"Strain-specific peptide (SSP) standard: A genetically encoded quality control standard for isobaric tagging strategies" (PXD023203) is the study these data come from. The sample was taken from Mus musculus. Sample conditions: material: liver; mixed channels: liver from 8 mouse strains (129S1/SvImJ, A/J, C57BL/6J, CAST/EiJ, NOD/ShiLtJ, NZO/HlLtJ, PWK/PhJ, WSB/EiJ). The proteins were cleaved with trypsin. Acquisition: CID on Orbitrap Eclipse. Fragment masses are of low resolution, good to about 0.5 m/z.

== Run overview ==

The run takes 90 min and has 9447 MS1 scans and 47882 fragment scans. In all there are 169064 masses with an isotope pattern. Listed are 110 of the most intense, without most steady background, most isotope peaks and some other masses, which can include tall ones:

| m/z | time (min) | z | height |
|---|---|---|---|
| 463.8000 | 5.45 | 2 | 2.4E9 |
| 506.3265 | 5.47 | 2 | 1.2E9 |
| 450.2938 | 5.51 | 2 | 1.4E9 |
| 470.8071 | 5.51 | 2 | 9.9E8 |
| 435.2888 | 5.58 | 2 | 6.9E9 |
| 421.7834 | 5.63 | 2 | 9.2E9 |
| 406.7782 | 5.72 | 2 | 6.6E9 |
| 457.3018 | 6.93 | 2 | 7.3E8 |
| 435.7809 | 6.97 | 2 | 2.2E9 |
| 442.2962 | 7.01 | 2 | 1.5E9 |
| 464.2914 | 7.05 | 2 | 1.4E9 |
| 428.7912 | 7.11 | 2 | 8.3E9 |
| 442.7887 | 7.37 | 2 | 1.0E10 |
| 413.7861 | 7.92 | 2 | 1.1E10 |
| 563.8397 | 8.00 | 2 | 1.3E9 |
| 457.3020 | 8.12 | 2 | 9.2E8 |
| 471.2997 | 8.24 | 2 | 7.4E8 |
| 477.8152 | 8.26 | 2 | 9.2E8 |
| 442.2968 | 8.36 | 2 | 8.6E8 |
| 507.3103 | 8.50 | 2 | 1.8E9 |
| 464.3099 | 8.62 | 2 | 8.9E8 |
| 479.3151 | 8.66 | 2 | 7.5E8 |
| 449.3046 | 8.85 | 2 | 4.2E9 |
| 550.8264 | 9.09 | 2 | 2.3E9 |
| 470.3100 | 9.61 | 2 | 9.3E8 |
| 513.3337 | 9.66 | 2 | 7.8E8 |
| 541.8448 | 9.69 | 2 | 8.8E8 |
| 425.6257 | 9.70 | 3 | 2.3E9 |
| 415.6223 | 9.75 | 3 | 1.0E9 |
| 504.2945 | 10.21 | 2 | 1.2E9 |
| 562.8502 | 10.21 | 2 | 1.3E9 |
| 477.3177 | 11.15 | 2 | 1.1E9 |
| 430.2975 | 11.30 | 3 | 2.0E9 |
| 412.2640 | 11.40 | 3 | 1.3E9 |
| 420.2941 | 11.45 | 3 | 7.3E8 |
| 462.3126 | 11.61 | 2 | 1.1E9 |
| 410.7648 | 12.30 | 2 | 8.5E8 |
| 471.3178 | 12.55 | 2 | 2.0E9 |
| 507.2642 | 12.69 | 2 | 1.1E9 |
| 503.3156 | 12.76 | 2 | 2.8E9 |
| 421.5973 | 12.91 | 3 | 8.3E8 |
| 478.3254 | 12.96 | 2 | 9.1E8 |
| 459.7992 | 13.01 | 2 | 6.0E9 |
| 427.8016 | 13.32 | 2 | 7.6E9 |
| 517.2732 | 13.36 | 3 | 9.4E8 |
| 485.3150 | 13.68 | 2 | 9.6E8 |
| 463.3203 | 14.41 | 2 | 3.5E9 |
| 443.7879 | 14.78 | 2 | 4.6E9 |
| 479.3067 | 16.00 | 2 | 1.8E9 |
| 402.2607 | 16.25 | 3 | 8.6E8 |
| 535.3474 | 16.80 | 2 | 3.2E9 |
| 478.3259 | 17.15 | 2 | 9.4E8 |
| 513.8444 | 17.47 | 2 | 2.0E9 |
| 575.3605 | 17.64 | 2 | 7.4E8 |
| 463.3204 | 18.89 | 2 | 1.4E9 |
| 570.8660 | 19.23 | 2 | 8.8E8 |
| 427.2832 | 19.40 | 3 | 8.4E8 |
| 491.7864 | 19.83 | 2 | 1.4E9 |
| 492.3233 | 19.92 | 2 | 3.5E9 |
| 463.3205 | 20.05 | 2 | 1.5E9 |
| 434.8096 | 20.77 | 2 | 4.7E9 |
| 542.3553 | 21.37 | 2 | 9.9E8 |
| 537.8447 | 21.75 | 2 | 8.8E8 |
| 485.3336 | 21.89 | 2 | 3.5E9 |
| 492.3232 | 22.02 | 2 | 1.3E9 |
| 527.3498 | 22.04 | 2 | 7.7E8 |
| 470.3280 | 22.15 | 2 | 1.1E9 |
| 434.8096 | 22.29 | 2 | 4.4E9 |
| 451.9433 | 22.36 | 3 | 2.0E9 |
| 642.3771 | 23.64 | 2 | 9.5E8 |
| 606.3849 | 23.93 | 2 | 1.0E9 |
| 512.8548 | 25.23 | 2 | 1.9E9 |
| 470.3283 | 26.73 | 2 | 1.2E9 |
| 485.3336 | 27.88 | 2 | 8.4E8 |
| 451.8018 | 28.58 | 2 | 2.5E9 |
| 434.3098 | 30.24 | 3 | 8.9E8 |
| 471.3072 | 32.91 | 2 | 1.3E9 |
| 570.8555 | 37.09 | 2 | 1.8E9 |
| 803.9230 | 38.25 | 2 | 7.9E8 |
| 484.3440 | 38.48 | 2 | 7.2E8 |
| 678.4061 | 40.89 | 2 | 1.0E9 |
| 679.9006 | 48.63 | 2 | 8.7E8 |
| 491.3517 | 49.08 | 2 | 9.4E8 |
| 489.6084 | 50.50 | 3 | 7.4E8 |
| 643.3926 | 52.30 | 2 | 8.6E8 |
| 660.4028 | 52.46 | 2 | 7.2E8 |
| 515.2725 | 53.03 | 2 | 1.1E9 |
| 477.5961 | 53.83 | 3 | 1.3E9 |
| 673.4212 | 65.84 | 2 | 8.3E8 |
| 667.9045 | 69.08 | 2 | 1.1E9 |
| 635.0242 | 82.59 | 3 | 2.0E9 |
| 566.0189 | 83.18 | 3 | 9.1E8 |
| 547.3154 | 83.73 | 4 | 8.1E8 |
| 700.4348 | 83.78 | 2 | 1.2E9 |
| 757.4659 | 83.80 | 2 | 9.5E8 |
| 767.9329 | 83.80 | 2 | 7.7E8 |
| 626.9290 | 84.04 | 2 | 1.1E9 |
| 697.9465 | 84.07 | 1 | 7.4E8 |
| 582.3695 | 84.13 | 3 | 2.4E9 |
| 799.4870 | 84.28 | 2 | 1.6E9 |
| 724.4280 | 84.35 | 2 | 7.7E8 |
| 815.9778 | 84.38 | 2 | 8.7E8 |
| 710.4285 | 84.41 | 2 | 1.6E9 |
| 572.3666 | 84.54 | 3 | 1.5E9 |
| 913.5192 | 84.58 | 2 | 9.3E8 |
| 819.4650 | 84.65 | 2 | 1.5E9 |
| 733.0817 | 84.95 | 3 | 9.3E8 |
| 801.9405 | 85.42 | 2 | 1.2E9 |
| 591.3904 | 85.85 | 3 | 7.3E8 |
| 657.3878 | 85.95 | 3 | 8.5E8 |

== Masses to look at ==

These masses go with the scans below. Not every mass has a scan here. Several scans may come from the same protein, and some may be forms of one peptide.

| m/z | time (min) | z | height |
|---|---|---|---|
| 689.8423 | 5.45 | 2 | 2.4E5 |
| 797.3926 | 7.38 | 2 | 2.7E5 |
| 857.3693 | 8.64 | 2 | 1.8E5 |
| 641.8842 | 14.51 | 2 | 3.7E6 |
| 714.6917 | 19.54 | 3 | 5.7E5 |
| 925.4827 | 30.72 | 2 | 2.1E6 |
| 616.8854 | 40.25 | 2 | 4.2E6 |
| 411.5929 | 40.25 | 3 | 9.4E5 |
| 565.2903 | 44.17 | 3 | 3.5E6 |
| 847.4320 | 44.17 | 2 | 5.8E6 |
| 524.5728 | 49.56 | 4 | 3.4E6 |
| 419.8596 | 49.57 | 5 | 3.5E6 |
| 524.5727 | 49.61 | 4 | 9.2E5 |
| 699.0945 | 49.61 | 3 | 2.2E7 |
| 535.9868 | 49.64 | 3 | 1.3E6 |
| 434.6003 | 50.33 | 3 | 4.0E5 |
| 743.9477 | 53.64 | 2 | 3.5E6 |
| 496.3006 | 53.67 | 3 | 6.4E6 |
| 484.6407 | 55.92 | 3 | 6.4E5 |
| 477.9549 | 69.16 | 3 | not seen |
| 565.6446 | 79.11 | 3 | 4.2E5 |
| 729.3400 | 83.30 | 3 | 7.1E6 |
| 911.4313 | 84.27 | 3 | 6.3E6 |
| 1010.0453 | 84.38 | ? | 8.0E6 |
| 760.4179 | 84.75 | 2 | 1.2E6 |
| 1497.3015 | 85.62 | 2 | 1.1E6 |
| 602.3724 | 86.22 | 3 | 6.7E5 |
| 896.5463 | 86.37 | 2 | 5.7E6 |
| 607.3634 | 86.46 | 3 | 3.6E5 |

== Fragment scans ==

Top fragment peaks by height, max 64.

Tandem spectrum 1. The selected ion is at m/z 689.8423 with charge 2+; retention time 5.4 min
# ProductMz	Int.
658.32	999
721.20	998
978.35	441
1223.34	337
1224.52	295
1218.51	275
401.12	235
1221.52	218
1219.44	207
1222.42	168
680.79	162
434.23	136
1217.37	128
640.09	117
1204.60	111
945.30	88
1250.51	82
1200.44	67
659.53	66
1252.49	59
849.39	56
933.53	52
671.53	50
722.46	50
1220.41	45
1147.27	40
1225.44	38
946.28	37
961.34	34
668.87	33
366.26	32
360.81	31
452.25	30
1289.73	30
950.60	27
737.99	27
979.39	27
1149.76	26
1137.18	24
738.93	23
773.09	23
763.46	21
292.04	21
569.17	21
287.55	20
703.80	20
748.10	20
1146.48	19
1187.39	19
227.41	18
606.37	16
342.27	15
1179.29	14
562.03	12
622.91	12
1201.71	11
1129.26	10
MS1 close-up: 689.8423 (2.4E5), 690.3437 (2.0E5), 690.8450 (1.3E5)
Suggested sequence: (tmtpro)-ETADQEPER, probability 99%
Source protein: Probable ATP-dependent RNA helicase DDX27 (Ddx27, Q921N6)
Identified fragments: y5 = 658.32, b4 = 721.20, b6 = 978.35, y3 = 401.12, prec-H2O²⁺ = 680.79, b1 = 434.23, b8 = 1204.60, y8 = 945.30, b5 = 849.39, y8 M+1 = 946.28, b6-NH3 = 961.34, b6 M+1 = 979.39, y6 = 773.09, b3 = 606.37

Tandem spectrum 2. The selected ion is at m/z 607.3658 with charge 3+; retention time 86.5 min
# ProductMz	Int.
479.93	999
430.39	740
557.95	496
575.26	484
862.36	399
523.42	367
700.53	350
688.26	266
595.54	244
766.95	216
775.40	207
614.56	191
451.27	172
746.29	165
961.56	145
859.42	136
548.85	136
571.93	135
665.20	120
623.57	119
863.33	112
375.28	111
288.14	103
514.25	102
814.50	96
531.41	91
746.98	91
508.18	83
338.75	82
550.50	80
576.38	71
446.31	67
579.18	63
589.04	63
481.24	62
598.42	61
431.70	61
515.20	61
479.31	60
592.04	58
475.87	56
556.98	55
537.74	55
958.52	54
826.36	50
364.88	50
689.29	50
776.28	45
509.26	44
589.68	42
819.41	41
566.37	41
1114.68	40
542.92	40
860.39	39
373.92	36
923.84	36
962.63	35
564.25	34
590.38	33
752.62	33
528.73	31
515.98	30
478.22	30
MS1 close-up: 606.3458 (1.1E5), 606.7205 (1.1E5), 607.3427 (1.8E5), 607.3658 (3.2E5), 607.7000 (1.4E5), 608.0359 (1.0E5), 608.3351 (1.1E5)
Suggested sequence: (tmtpro)-LISQIVSSIT(fo)ASLR, probability 85%
Source protein: Tubulin alpha-1B chain (Tuba1b, P05213) (or a close relative)
Identified fragments: b6²⁺ = 479.93, b5²⁺ = 430.39, b8-H2O²⁺ = 557.95, y5 = 575.26, y8 = 862.36, b7²⁺ = 523.42, y6 = 688.26, b12²⁺ = 766.95, y7 = 775.40, b9-H2O²⁺ = 614.56, b4 = 746.29, y9 = 961.56, b5 = 859.42, b9²⁺ = 623.57, y8 M+1 = 863.33, y3 = 375.28, y2 = 288.14, b7-H2O²⁺ or b2-NH3 = 514.25, b13-H2O²⁺ = 814.50, b2 = 531.41, y5 M+1 = 576.38, y4 = 446.31, y9²⁺ = 481.24, y8²⁺ = 431.70, y10²⁺ = 537.74, b6 = 958.52, y6 M+1 = 689.29, y7 M+1 = 776.28, b5 M+1 = 860.39, y9 M+1 = 962.63, a3 = 590.38

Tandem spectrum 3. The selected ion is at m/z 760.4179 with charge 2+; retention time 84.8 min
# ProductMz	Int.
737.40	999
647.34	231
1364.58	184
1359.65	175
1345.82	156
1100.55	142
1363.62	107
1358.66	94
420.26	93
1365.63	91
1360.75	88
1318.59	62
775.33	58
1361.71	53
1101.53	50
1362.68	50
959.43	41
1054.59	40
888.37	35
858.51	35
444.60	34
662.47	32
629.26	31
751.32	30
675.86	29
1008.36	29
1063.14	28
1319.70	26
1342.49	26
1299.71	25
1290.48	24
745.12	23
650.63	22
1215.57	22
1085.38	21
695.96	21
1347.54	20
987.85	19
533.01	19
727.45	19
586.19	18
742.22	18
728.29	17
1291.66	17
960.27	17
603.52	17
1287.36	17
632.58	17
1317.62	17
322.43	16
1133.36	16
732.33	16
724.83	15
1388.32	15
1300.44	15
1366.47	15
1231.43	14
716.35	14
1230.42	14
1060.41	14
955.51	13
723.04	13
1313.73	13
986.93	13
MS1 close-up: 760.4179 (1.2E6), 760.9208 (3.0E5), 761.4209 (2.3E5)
Suggested sequence: (tmtpro)-DLELLAS(fo)GVDR, probability 85%
Source protein: Complement C3 (C3, P01027)
Identified fragments: b10 = 1345.82, y10 = 1100.55, b1 = 420.26, b4 = 775.33, y10 M+1 = 1101.53, b6 = 959.43, b5 = 888.37, y8 = 858.51, b3 = 662.47, prec-H2O²⁺ = 751.32, b6 M+1 = 960.27

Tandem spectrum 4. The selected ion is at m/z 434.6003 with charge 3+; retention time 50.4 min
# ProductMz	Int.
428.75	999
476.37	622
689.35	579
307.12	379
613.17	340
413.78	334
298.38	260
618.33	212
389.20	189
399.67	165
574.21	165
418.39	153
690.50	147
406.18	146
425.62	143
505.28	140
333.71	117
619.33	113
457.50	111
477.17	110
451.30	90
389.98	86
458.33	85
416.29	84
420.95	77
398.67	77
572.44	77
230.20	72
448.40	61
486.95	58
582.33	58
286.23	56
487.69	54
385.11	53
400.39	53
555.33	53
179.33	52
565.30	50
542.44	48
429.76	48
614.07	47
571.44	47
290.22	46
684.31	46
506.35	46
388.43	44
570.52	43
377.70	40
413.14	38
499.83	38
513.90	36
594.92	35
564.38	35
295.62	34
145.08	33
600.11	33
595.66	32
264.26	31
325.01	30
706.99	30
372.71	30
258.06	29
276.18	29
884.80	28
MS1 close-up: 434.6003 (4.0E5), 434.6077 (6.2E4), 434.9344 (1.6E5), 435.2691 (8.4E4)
Suggested sequence: (tmtpro)-ISLAHSLTR, probability 99%
Source protein: Complement C3 (C3, P01027)
Identified fragments: prec-H2O³⁺ = 428.75, y4 = 476.37, b4 = 689.35, y5²⁺ = 307.12, y5 = 613.17, b5²⁺ = 413.78, y5-H2O²⁺ = 298.38, b3 = 618.33, y3 = 389.20, y7²⁺ = 399.67, b1 = 418.39, b4 M+1 = 690.50, b2 = 505.28, y6-H2O²⁺ = 333.71, b3 M+1 = 619.33, b6²⁺ = 457.50, y4 M+1 = 477.17, y5 M+1 = 614.07, y6 = 684.31, b2 M+1 = 506.35, b7²⁺ = 513.90, b8²⁺ = 564.38, y2-H2O = 258.06, y2 = 276.18

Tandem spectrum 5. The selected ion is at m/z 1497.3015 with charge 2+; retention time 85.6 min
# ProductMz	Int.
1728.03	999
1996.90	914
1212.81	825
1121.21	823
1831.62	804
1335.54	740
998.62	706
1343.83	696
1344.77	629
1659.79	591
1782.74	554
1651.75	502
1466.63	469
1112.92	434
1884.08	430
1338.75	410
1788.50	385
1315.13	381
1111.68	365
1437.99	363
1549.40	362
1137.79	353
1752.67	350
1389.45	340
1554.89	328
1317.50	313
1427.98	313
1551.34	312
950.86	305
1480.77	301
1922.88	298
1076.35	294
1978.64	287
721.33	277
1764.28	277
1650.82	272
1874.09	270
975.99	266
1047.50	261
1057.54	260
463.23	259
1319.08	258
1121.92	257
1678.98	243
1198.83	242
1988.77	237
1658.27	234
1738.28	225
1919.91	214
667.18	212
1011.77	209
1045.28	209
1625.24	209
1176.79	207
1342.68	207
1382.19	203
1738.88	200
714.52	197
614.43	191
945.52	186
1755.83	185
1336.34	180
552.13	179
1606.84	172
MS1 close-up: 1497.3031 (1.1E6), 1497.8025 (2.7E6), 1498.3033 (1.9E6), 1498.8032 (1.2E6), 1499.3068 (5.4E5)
Suggested sequence: (tmtpro)-SVTELNGDTITNTMTLGDIVYK(tmtpro), probability 90%
Source protein: Fatty acid-binding protein, liver (Fabp1, P12710)
Identified fragments: y8 = 1212.81, y6 = 998.62, y9 = 1343.83, y9 M+1 = 1344.77, y12 = 1659.79, y7 = 1111.68, b4 = 721.33, b13 = 1650.82, y14 = 1874.09, a2 = 463.23, y15 = 1988.77, y2 = 614.43, y13-NH3 = 1755.83

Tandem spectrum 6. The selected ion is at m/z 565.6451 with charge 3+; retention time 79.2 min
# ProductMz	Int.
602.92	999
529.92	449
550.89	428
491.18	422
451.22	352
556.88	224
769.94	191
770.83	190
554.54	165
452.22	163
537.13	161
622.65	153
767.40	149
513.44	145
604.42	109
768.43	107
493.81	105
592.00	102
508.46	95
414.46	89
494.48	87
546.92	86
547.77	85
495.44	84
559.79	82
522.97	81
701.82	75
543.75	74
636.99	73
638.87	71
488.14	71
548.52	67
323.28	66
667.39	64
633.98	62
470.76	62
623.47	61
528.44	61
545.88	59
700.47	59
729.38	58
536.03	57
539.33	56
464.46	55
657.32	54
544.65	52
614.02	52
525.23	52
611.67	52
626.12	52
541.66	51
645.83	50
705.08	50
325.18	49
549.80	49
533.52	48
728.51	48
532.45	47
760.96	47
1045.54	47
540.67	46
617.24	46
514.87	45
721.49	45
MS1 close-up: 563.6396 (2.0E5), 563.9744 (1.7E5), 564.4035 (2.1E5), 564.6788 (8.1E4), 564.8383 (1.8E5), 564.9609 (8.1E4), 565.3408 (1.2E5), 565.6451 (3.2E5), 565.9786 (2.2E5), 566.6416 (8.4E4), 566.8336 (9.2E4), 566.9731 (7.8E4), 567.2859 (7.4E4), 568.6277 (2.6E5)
Suggested sequence: no peptide assigned

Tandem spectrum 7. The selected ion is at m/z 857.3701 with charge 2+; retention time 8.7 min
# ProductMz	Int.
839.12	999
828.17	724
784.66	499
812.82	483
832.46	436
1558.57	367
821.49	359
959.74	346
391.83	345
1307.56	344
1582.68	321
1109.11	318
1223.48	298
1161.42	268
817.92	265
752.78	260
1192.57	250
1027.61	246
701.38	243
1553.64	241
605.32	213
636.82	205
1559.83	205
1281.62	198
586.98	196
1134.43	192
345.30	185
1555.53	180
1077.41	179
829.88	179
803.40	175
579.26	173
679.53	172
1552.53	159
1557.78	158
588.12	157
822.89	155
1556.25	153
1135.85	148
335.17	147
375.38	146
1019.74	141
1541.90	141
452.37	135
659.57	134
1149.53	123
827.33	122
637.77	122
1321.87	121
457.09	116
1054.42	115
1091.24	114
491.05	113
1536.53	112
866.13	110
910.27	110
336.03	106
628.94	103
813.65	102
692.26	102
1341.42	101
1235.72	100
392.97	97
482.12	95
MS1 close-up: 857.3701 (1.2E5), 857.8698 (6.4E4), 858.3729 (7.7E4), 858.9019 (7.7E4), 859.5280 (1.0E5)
Suggested sequence: (tmtpro)-AGGDSGNVDDDCER, probability 50%
Source protein: Ubiquitin carboxyl-terminal hydrolase 47 (Usp47, Q8BY87), if the peptide is right
Identified fragments: b11 = 1307.56, y10 = 1109.11, b10 = 1192.57, b4 = 605.32, y12 = 1281.62, b9 = 1077.41, b5 = 692.26

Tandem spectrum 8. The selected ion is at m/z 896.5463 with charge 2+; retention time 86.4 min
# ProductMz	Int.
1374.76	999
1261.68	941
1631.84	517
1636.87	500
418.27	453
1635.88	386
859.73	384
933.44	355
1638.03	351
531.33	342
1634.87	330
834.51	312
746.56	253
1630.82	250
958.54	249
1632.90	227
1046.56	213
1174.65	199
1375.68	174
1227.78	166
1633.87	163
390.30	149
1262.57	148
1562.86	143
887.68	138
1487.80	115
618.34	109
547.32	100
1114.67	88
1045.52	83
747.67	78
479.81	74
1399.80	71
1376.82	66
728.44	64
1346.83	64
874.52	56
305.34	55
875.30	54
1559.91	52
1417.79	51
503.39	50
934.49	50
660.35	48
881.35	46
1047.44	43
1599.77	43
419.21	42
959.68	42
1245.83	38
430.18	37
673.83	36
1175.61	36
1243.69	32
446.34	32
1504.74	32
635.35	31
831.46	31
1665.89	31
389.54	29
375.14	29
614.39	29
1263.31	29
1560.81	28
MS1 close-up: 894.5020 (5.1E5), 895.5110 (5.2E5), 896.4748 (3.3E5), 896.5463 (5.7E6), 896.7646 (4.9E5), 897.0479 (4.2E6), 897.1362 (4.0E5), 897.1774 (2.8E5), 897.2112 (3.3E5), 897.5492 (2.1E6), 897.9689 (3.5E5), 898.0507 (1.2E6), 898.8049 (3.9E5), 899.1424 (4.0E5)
Compared with scan 2, this peptide measures about 28.00 Da lighter. Recurring here: scan 2's b2, b4, b5, b6, y3 and y4. Moved by the same mass: that scan's y5 to 547.32, y6 to 660.35, y8 to 834.51, y9 to 933.44.
Suggested sequence: (tmtpro)-LISQIVSSITASLR, probability 99%
Source protein: Tubulin alpha-1B chain (Tuba1b, P05213) (or a close relative)
Identified fragments: y13 = 1374.76, y12 = 1261.68, b1 = 418.27, b5 = 859.73, y9 = 933.44, b2 = 531.33, y8 = 834.51, b4 = 746.56, b6 = 958.54, y10 = 1046.56, y11 = 1174.65, y13 M+1 = 1375.68, b9-H2O = 1227.78, a1 = 390.30, y12 M+1 = 1262.57, prec-H2O²⁺ = 887.68, b12-NH3 = 1487.80, b3 = 618.34, y5 = 547.32, b8-H2O = 1114.67, b7 = 1045.52, b4 M+1 = 747.67, b11-H2O = 1399.80, b4-H2O = 728.44, b10 = 1346.83, b11 = 1417.79, a2 = 503.39, y9 M+1 = 934.49, y6 = 660.35, y10 M+1 = 1047.44, b1 M+1 = 419.21, b6 M+1 = 959.68, b9 = 1245.83, y11 M+1 = 1175.61, y12-H2O = 1243.69, y4 = 446.34, b12 = 1504.74, a5 = 831.46, y3 = 375.14

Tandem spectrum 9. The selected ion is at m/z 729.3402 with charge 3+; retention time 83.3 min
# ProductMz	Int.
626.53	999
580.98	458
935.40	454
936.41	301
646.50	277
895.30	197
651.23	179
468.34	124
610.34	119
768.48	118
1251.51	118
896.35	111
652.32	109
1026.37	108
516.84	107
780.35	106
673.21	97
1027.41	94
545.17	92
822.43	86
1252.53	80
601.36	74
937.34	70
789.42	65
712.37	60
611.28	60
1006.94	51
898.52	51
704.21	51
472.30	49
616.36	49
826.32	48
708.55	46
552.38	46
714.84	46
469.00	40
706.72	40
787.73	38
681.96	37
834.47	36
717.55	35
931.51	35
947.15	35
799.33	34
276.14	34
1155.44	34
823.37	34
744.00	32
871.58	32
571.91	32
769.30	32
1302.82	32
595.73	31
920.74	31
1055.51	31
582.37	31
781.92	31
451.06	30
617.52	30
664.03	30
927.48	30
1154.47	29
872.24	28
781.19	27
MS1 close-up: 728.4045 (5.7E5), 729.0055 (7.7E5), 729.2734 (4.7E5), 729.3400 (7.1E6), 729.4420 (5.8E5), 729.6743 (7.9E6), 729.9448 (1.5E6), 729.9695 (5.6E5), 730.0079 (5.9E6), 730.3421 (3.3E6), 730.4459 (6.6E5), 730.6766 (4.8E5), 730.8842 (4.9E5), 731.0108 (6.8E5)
Suggested sequence: (tmtpro)-SSMPDLPGAMDEPYDTR, probability 99%
Source protein: Kynurenine--oxoglutarate transaminase 1 (Kyat1, Q8BTY1)
Identified fragments: y11²⁺ = 626.53, b9²⁺ = 580.98, b6 = 935.40, b6 M+1 = 936.41, b10²⁺ = 646.50, y7 = 895.30, y5 = 651.23, b6²⁺ = 468.34, b3 = 610.34, b12²⁺ = 768.48, y11 = 1251.51, y7 M+1 = 896.35, y8 = 1026.37, b7²⁺ = 516.84, y6 = 780.35, b8²⁺ = 545.17, b5 = 822.43, y11 M+1 = 1252.53, b3 M+1 = 611.28, y2 = 276.14, b5 M+1 = 823.37, a3 = 582.37, y10 = 1154.47, y6 M+1 = 781.19

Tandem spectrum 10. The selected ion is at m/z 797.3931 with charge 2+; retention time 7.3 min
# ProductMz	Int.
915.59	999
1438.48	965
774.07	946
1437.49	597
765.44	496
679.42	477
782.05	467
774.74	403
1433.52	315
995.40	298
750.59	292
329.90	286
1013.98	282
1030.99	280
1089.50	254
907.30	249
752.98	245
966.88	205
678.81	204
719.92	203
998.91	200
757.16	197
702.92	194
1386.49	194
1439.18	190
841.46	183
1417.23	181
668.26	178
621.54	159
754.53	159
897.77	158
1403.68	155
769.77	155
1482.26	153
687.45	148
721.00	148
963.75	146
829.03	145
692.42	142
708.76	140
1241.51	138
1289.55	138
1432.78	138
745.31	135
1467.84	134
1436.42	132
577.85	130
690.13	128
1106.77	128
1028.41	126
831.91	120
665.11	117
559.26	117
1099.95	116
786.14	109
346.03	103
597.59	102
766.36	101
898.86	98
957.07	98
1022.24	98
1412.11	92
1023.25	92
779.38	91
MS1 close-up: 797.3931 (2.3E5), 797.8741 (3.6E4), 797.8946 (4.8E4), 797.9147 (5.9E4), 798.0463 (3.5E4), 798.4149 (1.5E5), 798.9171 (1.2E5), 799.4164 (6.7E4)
Suggested sequence: (tmtpro)-S(fo)GSDEVQAGQQR, probability 45% / (tmtpro)-SGS(fo)DEVQAGQQR, probability 45%
Source protein: Complement C3 (C3, P01027)
Identified fragments (first sequence): y8 = 915.59, b4 = 679.42, b8-NH3 = 1089.50, y6 = 687.45, b8 = 1106.77, y5 = 559.26

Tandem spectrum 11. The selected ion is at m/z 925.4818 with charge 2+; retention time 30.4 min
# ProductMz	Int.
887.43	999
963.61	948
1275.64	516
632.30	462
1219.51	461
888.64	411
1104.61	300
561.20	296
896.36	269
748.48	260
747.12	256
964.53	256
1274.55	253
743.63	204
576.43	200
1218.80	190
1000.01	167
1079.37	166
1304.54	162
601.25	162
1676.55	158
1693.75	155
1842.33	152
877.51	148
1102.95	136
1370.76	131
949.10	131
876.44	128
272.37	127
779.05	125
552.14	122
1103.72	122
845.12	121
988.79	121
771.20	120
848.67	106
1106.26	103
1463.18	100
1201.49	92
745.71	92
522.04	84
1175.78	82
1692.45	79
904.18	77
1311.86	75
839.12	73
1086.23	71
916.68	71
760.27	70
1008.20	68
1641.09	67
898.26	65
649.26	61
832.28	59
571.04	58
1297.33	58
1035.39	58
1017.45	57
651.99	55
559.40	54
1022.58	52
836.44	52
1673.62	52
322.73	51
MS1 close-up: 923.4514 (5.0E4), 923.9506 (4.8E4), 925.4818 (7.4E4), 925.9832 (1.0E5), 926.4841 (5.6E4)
Suggested sequence: (tmtpro)-RDPVDTDDTATALR, probability 90%
Source protein: Peroxisomal coenzyme A diphosphatase NUDT7 (Nudt7, Q99P30)
Identified fragments: b5 = 887.43, y9 = 963.61, y6 = 632.30, y7 = 747.12, y9 M+1 = 964.53, y12 = 1274.55, b2 = 576.43, b7²⁺ = 552.14, b8-NH3 = 1201.49, prec-H2O²⁺ = 916.68, b2-NH3 = 559.40

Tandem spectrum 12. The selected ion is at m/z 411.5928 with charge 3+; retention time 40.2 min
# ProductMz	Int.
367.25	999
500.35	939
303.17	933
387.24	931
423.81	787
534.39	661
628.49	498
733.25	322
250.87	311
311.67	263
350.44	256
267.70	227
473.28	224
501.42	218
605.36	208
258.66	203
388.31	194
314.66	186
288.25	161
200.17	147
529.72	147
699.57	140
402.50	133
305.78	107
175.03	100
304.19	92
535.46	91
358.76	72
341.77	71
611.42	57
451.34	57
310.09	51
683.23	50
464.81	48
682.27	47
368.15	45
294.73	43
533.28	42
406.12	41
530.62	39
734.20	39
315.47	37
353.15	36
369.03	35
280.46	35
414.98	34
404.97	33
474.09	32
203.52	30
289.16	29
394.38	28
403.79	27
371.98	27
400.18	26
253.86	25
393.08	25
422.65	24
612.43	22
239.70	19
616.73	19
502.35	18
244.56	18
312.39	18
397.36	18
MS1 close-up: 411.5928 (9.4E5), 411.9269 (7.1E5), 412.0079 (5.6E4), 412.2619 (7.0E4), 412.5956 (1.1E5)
Suggested sequence: (tmtpro)-TQAQIVLR, probability 99%
Source protein: Aldo-keto reductase family 1 member D1 (Akr1d1, Q8VCX1)
Identified fragments: b4²⁺ = 367.25, y4 = 500.35, y3 = 387.24, b5²⁺ = 423.81, b2 = 534.39, y5 = 628.49, b4 = 733.25, y4²⁺ = 250.87, y6²⁺ = 350.44, b6²⁺ = 473.28, y4 M+1 = 501.42, b3 = 605.36, y3 M+1 = 388.31, y5²⁺ = 314.66, y2 = 288.25, b7²⁺ = 529.72, y6 = 699.57, y1 = 175.03, b2 M+1 = 535.46, b4 M+1 = 734.20

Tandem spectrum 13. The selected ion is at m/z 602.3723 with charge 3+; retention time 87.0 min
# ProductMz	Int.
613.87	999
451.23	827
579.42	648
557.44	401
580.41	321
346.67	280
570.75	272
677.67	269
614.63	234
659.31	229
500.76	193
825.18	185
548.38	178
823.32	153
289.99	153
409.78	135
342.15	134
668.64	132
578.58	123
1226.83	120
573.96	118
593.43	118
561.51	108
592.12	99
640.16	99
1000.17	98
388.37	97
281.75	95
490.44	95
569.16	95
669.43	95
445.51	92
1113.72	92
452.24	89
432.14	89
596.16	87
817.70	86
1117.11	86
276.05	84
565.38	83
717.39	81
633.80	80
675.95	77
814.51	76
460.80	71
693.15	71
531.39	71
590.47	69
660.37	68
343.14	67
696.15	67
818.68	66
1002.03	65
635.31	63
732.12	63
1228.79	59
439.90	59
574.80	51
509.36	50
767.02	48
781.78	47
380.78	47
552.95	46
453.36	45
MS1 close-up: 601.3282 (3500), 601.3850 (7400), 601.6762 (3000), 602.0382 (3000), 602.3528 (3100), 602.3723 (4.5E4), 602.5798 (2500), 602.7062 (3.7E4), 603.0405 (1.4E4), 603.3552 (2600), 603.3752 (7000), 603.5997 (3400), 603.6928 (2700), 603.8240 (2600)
Suggested sequence: (tmtpro)-AIGLPEDLIQK(tmtpro), probability 99%
Source protein: Fatty acid-binding protein, liver (Fabp1, P12710)
Identified fragments: b9²⁺ = 613.87, y1 = 451.23, y2 = 579.42, b8²⁺ = 557.44, y2 M+1 = 580.41, y3²⁺ = 346.67, b4 or y9²⁺ = 659.31, b7²⁺ = 500.76, b8-H2O²⁺ = 548.38, b9 = 1226.83, y7²⁺ = 573.96, b8 = 1113.72, y1 M+1 = 452.24, y5²⁺ = 460.80

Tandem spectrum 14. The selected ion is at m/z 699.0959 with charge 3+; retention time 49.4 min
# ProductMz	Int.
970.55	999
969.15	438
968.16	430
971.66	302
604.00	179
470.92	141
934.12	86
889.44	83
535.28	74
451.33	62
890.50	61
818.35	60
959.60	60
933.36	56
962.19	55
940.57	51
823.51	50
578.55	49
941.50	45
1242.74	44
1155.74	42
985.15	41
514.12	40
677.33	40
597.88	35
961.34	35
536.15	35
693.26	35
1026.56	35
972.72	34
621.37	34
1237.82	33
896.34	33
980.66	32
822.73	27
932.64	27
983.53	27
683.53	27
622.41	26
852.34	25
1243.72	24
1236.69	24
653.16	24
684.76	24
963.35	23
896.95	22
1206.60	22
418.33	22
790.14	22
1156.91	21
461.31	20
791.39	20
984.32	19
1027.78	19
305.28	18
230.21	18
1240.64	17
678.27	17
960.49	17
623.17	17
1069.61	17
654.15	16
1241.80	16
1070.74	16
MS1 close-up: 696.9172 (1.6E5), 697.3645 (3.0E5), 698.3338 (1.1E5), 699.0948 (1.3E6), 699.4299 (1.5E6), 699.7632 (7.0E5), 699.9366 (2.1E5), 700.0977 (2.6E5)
Suggested sequence: (tmtpro)-GVSEIVHEGK(tmtpro)K(tmtpro), probability 99%
Source protein: Fatty acid-binding protein, liver (Fabp1, P12710)
Identified fragments: y5²⁺ = 604.00, y3²⁺ = 470.92, b6 = 889.44, y1 = 451.33, b6 M+1 = 890.50, y3 = 940.57, b8 = 1155.74, b4 = 677.33, b7 = 1026.56, y5 = 1206.60, b8 M+1 = 1156.91, b2 = 461.31, b4 M+1 = 678.27

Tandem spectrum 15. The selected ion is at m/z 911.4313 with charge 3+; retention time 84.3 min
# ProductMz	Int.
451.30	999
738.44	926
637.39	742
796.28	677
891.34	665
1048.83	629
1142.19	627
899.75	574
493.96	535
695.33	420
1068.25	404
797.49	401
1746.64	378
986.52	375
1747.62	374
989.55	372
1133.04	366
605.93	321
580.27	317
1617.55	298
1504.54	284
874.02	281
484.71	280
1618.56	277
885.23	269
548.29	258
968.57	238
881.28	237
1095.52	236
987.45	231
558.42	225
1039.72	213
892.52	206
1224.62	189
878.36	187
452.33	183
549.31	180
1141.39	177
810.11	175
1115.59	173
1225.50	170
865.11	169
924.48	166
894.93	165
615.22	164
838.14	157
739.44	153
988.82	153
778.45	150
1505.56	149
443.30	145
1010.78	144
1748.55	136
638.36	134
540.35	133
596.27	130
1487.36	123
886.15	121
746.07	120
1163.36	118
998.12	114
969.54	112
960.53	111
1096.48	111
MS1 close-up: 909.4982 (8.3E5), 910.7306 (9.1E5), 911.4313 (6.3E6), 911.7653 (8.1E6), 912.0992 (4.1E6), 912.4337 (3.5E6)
Suggested sequence: (tmtpro)-NEFTLGEEC(triox)ELETM(ox)TGEK(tmtpro), probability 85%
Source protein: Fatty acid-binding protein, liver (Fabp1, P12710)
Identified fragments: y1 = 451.30, y4 = 738.44, y3 = 637.39, b4 = 796.28, b5-H2O = 891.34, b15²⁺ = 1048.83, y6²⁺ = 493.96, b3 = 695.33, b12 = 1746.64, y6 = 986.52, b12 M+1 = 1747.62, y2 = 580.27, b11 = 1617.55, b10 = 1504.54, b12²⁺ = 874.02, b11 M+1 = 1618.56, y5 = 885.23, b2 = 548.29, b7 = 1095.52, y6 M+1 = 987.45, y7²⁺ = 558.42, b5-H2O M+1 = 892.52, b8 = 1224.62, y1 M+1 = 452.33, b17²⁺ = 1141.39, y7 = 1115.59, b8 M+1 = 1225.50, b13²⁺ = 924.48, y4 M+1 = 739.44, b14-H2O²⁺ = 988.82, b4-H2O = 778.45, b10 M+1 = 1505.56, y5²⁺ = 443.30, y3 M+1 = 638.36, y5 M+1 = 886.15, b14²⁺ = 998.12, b7 M+1 = 1096.48

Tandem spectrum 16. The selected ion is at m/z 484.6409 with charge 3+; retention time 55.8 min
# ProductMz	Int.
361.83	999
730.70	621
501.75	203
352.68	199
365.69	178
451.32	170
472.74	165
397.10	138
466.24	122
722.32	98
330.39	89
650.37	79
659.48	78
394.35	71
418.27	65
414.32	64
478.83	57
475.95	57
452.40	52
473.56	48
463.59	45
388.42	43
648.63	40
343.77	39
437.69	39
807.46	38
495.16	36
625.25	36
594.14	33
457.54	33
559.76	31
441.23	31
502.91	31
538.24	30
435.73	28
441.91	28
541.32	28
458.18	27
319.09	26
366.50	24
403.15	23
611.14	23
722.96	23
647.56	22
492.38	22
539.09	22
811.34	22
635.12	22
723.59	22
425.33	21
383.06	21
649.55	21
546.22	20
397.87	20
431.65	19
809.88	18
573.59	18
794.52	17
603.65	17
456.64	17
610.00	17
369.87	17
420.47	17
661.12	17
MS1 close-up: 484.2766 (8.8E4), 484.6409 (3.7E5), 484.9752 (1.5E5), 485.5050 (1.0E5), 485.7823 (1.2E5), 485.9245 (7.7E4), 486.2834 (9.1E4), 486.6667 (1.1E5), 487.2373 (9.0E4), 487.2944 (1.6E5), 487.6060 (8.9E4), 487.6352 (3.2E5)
Suggested sequence: (tmtpro)-QLLAPSSK(tmtpro), probability 80% / (tmtpro)-AALGLPSSK(tmtpro), probability 15%
Source protein: Putative helicase MOV-10 (Mov10, P23249), if the peptide is right
Identified fragments (first sequence): y4²⁺ = 361.83, b4 = 730.70, y4-H2O²⁺ = 352.68, b4²⁺ = 365.69, y1 = 451.32, y5²⁺ = 397.10, y4 = 722.32, b3²⁺ = 330.39, b3 = 659.48, y1 M+1 = 452.40

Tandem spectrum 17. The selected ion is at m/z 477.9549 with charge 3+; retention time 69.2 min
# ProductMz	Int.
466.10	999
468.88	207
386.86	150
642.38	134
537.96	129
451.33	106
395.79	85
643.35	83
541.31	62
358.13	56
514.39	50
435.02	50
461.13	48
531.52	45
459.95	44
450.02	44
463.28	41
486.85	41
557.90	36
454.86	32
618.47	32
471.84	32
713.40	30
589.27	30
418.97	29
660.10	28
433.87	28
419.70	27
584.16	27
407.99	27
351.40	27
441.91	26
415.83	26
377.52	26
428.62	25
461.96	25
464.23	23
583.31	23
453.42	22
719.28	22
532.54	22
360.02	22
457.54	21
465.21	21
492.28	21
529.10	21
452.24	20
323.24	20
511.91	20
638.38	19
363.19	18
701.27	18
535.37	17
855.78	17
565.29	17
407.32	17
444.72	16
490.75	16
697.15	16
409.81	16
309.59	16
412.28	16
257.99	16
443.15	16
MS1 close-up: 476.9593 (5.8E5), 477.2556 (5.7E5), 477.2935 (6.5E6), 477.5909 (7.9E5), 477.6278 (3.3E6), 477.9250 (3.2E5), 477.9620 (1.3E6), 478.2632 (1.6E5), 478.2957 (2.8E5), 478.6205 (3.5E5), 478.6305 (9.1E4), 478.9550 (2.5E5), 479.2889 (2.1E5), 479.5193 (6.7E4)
Suggested sequence: (tmtpro)-ILSTAQRPLE, probability 99%
Source protein: Xylulose kinase (Xylb, Q3TNA1)
Identified fragments: b5-H2O²⁺ = 386.86, y5 = 642.38, b7²⁺ = 537.96, y8²⁺ = 451.33, b5²⁺ = 395.79, y4 = 514.39, b2 = 531.52, b3 = 618.47, y6 = 713.40

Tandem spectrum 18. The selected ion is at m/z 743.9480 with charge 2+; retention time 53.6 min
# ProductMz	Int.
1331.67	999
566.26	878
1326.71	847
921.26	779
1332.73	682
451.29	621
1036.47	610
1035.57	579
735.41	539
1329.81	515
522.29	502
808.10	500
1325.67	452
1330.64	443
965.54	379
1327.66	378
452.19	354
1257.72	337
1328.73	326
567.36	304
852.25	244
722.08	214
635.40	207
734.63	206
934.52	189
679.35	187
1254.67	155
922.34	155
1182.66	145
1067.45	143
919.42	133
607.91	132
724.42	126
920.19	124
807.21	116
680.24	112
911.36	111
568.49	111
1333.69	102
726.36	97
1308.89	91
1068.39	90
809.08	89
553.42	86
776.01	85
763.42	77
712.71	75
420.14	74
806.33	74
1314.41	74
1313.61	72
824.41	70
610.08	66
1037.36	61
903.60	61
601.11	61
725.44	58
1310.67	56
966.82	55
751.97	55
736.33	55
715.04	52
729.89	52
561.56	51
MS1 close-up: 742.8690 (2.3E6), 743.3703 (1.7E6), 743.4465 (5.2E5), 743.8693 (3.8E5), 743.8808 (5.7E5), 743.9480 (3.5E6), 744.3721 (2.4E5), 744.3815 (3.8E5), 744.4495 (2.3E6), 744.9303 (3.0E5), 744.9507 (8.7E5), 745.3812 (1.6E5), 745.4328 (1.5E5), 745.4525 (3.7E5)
Suggested sequence: (tmtpro)-FTGNQIAK(tmtpro), probability 99%
Source protein: Xylulose kinase (Xylb, Q3TNA1)
Identified fragments: y1 = 451.29, b7 = 1036.47, y7 = 1035.57, y2 = 522.29, b6 = 965.54, y3 = 635.40, y6 = 934.52, b4 = 724.42, b2 = 553.42, y4 = 763.42, a5 = 824.41, b7 M+1 = 1037.36, b4 M+1 = 725.44

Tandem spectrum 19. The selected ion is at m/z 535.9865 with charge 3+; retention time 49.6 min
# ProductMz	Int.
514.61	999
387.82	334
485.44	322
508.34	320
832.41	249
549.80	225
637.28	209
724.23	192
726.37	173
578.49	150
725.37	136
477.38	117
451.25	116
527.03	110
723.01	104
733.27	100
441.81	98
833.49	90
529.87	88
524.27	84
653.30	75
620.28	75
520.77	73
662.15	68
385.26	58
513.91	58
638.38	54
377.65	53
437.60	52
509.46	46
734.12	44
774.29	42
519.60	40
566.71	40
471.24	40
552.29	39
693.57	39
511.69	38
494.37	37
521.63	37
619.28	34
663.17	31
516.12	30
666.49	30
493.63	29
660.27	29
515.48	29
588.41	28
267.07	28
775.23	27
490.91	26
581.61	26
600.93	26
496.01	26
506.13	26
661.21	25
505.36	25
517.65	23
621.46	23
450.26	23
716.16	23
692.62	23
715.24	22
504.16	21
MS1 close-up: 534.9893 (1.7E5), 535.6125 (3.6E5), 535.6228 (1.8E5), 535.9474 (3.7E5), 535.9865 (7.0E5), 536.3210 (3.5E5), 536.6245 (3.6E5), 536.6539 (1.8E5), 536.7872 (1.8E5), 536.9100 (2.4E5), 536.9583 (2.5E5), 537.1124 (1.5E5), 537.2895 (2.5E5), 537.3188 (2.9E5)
Suggested sequence: (tmtpro)-VSEIVHEGK(tmtpro), probability 99%
Source protein: Fatty acid-binding protein, liver (Fabp1, P12710)
Identified fragments: y4²⁺ = 387.82, b6²⁺ = 485.44, y2 = 508.34, b5 = 832.41, y3 = 637.28, b8²⁺ = 578.49, y1 = 451.25, b4 = 733.27, b5 M+1 = 833.49, prec-H2O³⁺ = 529.87, y3 M+1 = 638.38, y2 M+1 = 509.46, b4 M+1 = 734.12, y4 = 774.29, y3-H2O = 619.28, y4 M+1 = 775.23

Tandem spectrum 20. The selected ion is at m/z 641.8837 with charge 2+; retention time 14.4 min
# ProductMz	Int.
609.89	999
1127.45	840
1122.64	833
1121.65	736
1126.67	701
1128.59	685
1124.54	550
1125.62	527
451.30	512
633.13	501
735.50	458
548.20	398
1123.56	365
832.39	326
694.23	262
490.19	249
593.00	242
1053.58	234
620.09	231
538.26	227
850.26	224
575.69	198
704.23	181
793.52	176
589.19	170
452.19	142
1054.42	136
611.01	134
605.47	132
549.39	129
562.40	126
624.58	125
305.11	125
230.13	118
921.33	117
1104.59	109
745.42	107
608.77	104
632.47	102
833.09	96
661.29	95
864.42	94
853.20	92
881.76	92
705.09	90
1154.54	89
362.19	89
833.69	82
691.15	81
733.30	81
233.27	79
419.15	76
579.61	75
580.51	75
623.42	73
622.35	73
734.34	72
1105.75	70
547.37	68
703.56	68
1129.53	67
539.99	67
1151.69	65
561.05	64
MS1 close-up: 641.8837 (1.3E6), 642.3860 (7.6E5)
Suggested sequence: (tmtpro)-GGAVGGEK(tmtpro), probability 98%
Source protein: Galactosylgalactosylxylosylprotein 3-beta-glucuronosyltransferase 3 (B3gat3, P58158)
Identified fragments: y1 = 451.30, prec-H2O²⁺ = 633.13, b7 = 832.39, y4 = 694.23, b3 = 490.19, y5 = 793.52, b4 = 589.19, y1 M+1 = 452.19, y7 = 921.33, y6 = 864.42, b1 = 362.19, b2 = 419.15, b6 = 703.56

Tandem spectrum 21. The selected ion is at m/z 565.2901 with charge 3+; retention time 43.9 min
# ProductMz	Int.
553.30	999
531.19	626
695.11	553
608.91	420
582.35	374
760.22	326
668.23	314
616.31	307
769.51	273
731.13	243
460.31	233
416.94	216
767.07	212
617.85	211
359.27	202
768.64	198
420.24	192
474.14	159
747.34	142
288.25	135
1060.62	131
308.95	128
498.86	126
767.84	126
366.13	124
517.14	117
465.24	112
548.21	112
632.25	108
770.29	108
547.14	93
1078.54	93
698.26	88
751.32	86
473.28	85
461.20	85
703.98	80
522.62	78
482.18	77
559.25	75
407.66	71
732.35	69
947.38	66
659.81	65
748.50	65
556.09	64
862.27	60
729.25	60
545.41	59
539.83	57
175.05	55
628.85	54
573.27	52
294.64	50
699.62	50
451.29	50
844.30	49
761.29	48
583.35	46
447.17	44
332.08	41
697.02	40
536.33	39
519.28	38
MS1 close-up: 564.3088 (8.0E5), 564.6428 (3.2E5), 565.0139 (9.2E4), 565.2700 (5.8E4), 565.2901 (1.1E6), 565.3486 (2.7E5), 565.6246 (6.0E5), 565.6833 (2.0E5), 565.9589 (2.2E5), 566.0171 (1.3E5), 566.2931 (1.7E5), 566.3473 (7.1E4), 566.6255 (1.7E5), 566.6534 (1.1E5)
Relative to scan 11, the neutral mass is about 156.10 Da lighter. The peaks in common include scan 11's y6 and y7. Moved by the same mass, divided by the ion's charge: that scan's b2 to 420.24 (b1 here), b7²⁺ to 474.14 (b6²⁺ here).
Suggested sequence: (tmtpro)-DPVDTDDTATALR, probability 99%
Source protein: Peroxisomal coenzyme A diphosphatase NUDT7 (Nudt7, Q99P30)
Identified fragments: y5 = 531.19, b11-H2O²⁺ = 695.11, b9-H2O²⁺ = 608.91, b8²⁺ = 582.35, b12²⁺ = 760.22, b10²⁺ = 668.23, b3 = 616.31, y4 = 460.31, b5²⁺ = 416.94, b9²⁺ = 617.85, y3 = 359.27, b1 = 420.24, b6²⁺ = 474.14, y7 = 747.34, y2 = 288.25, b4²⁺ or y7-NH3²⁺ = 366.13, b2 = 517.14, b6-H2O²⁺ = 465.24, y6 = 632.25, y10 = 1078.54, b12-H2O²⁺ = 751.32, y9-H2O²⁺ = 473.28, y4 M+1 = 461.20, b11²⁺ = 703.98, y9²⁺ = 482.18, b6 = 947.38, y7 M+1 = 748.50, y8 = 862.27, y10²⁺ = 539.83, y1 = 175.05, y12-H2O²⁺ = 628.85, b8-H2O²⁺ = 573.27

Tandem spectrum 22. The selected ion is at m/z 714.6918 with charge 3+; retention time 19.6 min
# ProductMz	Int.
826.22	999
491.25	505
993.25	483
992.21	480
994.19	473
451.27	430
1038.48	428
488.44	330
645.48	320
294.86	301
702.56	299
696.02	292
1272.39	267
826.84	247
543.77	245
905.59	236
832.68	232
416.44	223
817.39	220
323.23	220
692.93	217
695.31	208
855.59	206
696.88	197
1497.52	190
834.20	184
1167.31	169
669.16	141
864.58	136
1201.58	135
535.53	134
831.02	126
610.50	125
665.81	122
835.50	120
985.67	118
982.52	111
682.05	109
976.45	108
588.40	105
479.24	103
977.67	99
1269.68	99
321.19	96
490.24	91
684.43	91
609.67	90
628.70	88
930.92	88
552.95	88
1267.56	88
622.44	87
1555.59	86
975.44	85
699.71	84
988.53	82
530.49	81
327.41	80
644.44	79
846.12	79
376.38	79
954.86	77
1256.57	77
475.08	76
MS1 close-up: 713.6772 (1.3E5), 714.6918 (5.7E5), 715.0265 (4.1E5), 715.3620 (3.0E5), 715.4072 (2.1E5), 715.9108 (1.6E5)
Suggested sequence: (tmtpro)-ADPYTADEGSGEGHK(tmtpro), probability 99%
Source protein: Ubiquitin carboxyl-terminal hydrolase 47 (Usp47, Q8BY87)
Identified fragments: y13²⁺ = 826.22, b2 = 491.25, y1 = 451.27, b7 = 1038.48, y7²⁺ = 488.44, y3 = 645.48, y2²⁺ or b3²⁺ = 294.86, y8-H2O²⁺ = 543.77, y5²⁺ = 416.44, y13-H2O²⁺ = 817.39, y3²⁺ = 323.23, b12 = 1497.52, y9-H2O = 1201.58, y9²⁺ = 610.50, y2 = 588.40, y7-H2O²⁺ = 479.24, y8²⁺ = 552.95, y7 = 975.44, b14²⁺ = 846.12

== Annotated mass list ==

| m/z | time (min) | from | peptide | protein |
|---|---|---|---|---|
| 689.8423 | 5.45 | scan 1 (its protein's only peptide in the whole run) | (tmtpro)-ETADQEPER | Ddx27 (rests on one peptide) |
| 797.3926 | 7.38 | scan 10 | (tmtpro)-S(fo)GSDEVQAGQQR (site uncertain) | C3 |
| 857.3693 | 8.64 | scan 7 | (tmtpro)-AGGDSGNVDDDCER (uncertain) | Usp47, if the peptide is right |
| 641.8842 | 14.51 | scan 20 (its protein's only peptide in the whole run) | (tmtpro)-GGAVGGEK(tmtpro) | B3gat3 (rests on one peptide) |
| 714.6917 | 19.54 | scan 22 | (tmtpro)-ADPYTADEGSGEGHK(tmtpro) | Usp47 |
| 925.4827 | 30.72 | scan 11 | (tmtpro)-RDPVDTDDTATALR | Nudt7 |
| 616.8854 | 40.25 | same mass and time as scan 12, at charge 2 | (tmtpro)-TQAQIVLR | Akr1d1 |
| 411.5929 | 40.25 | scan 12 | (tmtpro)-TQAQIVLR | Akr1d1 |
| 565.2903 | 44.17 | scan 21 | (tmtpro)-DPVDTDDTATALR | Nudt7 |
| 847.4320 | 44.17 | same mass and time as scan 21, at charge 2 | (tmtpro)-DPVDTDDTATALR | Nudt7 |
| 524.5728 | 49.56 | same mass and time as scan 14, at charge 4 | (tmtpro)-GVSEIVHEGK(tmtpro)K(tmtpro) | Fabp1 |
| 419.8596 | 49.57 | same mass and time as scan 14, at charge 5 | (tmtpro)-GVSEIVHEGK(tmtpro)K(tmtpro) | Fabp1 |
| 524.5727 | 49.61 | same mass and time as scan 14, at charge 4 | (tmtpro)-GVSEIVHEGK(tmtpro)K(tmtpro) | Fabp1 |
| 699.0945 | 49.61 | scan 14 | (tmtpro)-GVSEIVHEGK(tmtpro)K(tmtpro) | Fabp1 |
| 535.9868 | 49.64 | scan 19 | (tmtpro)-VSEIVHEGK(tmtpro) | Fabp1 |
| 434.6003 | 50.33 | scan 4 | (tmtpro)-ISLAHSLTR | C3 |
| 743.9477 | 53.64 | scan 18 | (tmtpro)-FTGNQIAK(tmtpro) | Xylb |
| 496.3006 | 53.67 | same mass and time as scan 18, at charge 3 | (tmtpro)-FTGNQIAK(tmtpro) | Xylb |
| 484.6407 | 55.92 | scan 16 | (tmtpro)-QLLAPSSK(tmtpro) (uncertain) | Mov10, if the peptide is right |
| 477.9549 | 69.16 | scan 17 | (tmtpro)-ILSTAQRPLE | Xylb |
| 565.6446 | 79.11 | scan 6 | unassigned | - |
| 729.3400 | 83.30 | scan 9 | (tmtpro)-SSMPDLPGAMDEPYDTR | Kyat1 |
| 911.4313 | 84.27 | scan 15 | (tmtpro)-NEFTLGEEC(triox)ELETM(ox)TGEK(tmtpro) | Fabp1 |
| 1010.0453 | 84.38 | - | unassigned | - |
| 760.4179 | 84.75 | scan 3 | (tmtpro)-DLELLAS(fo)GVDR | C3 |
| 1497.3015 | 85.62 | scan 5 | (tmtpro)-SVTELNGDTITNTMTLGDIVYK(tmtpro) | Fabp1 |
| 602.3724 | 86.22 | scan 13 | (tmtpro)-AIGLPEDLIQK(tmtpro) | Fabp1 |
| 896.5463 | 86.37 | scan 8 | (tmtpro)-LISQIVSSITASLR | Tuba1b (or a close relative) |
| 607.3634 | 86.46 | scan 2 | (tmtpro)-LISQIVSSIT(fo)ASLR | Tuba1b (or a close relative) |

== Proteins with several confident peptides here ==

- Scans 3, 4 and 10: 3 peptides of Complement C3 (C3, P01027). These scans cover residues 283-291, 1417-1427 and 1571-1582 of its 1663 residues.
- Scans 5, 13, 14, 15 and 19: 5 peptides of Fatty acid-binding protein, liver (Fabp1, P12710). These scans cover residues 21-31, 37-47, 61-78 and 100-121 of its 127 residues.
- Scans 11 and 21: 2 peptides of Peroxisomal coenzyme A diphosphatase NUDT7 (Nudt7, Q99P30). These scans cover residues 78-91 of its 236 residues.
- Scans 17 and 18: 2 peptides of Xylulose kinase (Xylb, Q3TNA1). These scans cover residues 186-193 and 542-551 of its 551 residues.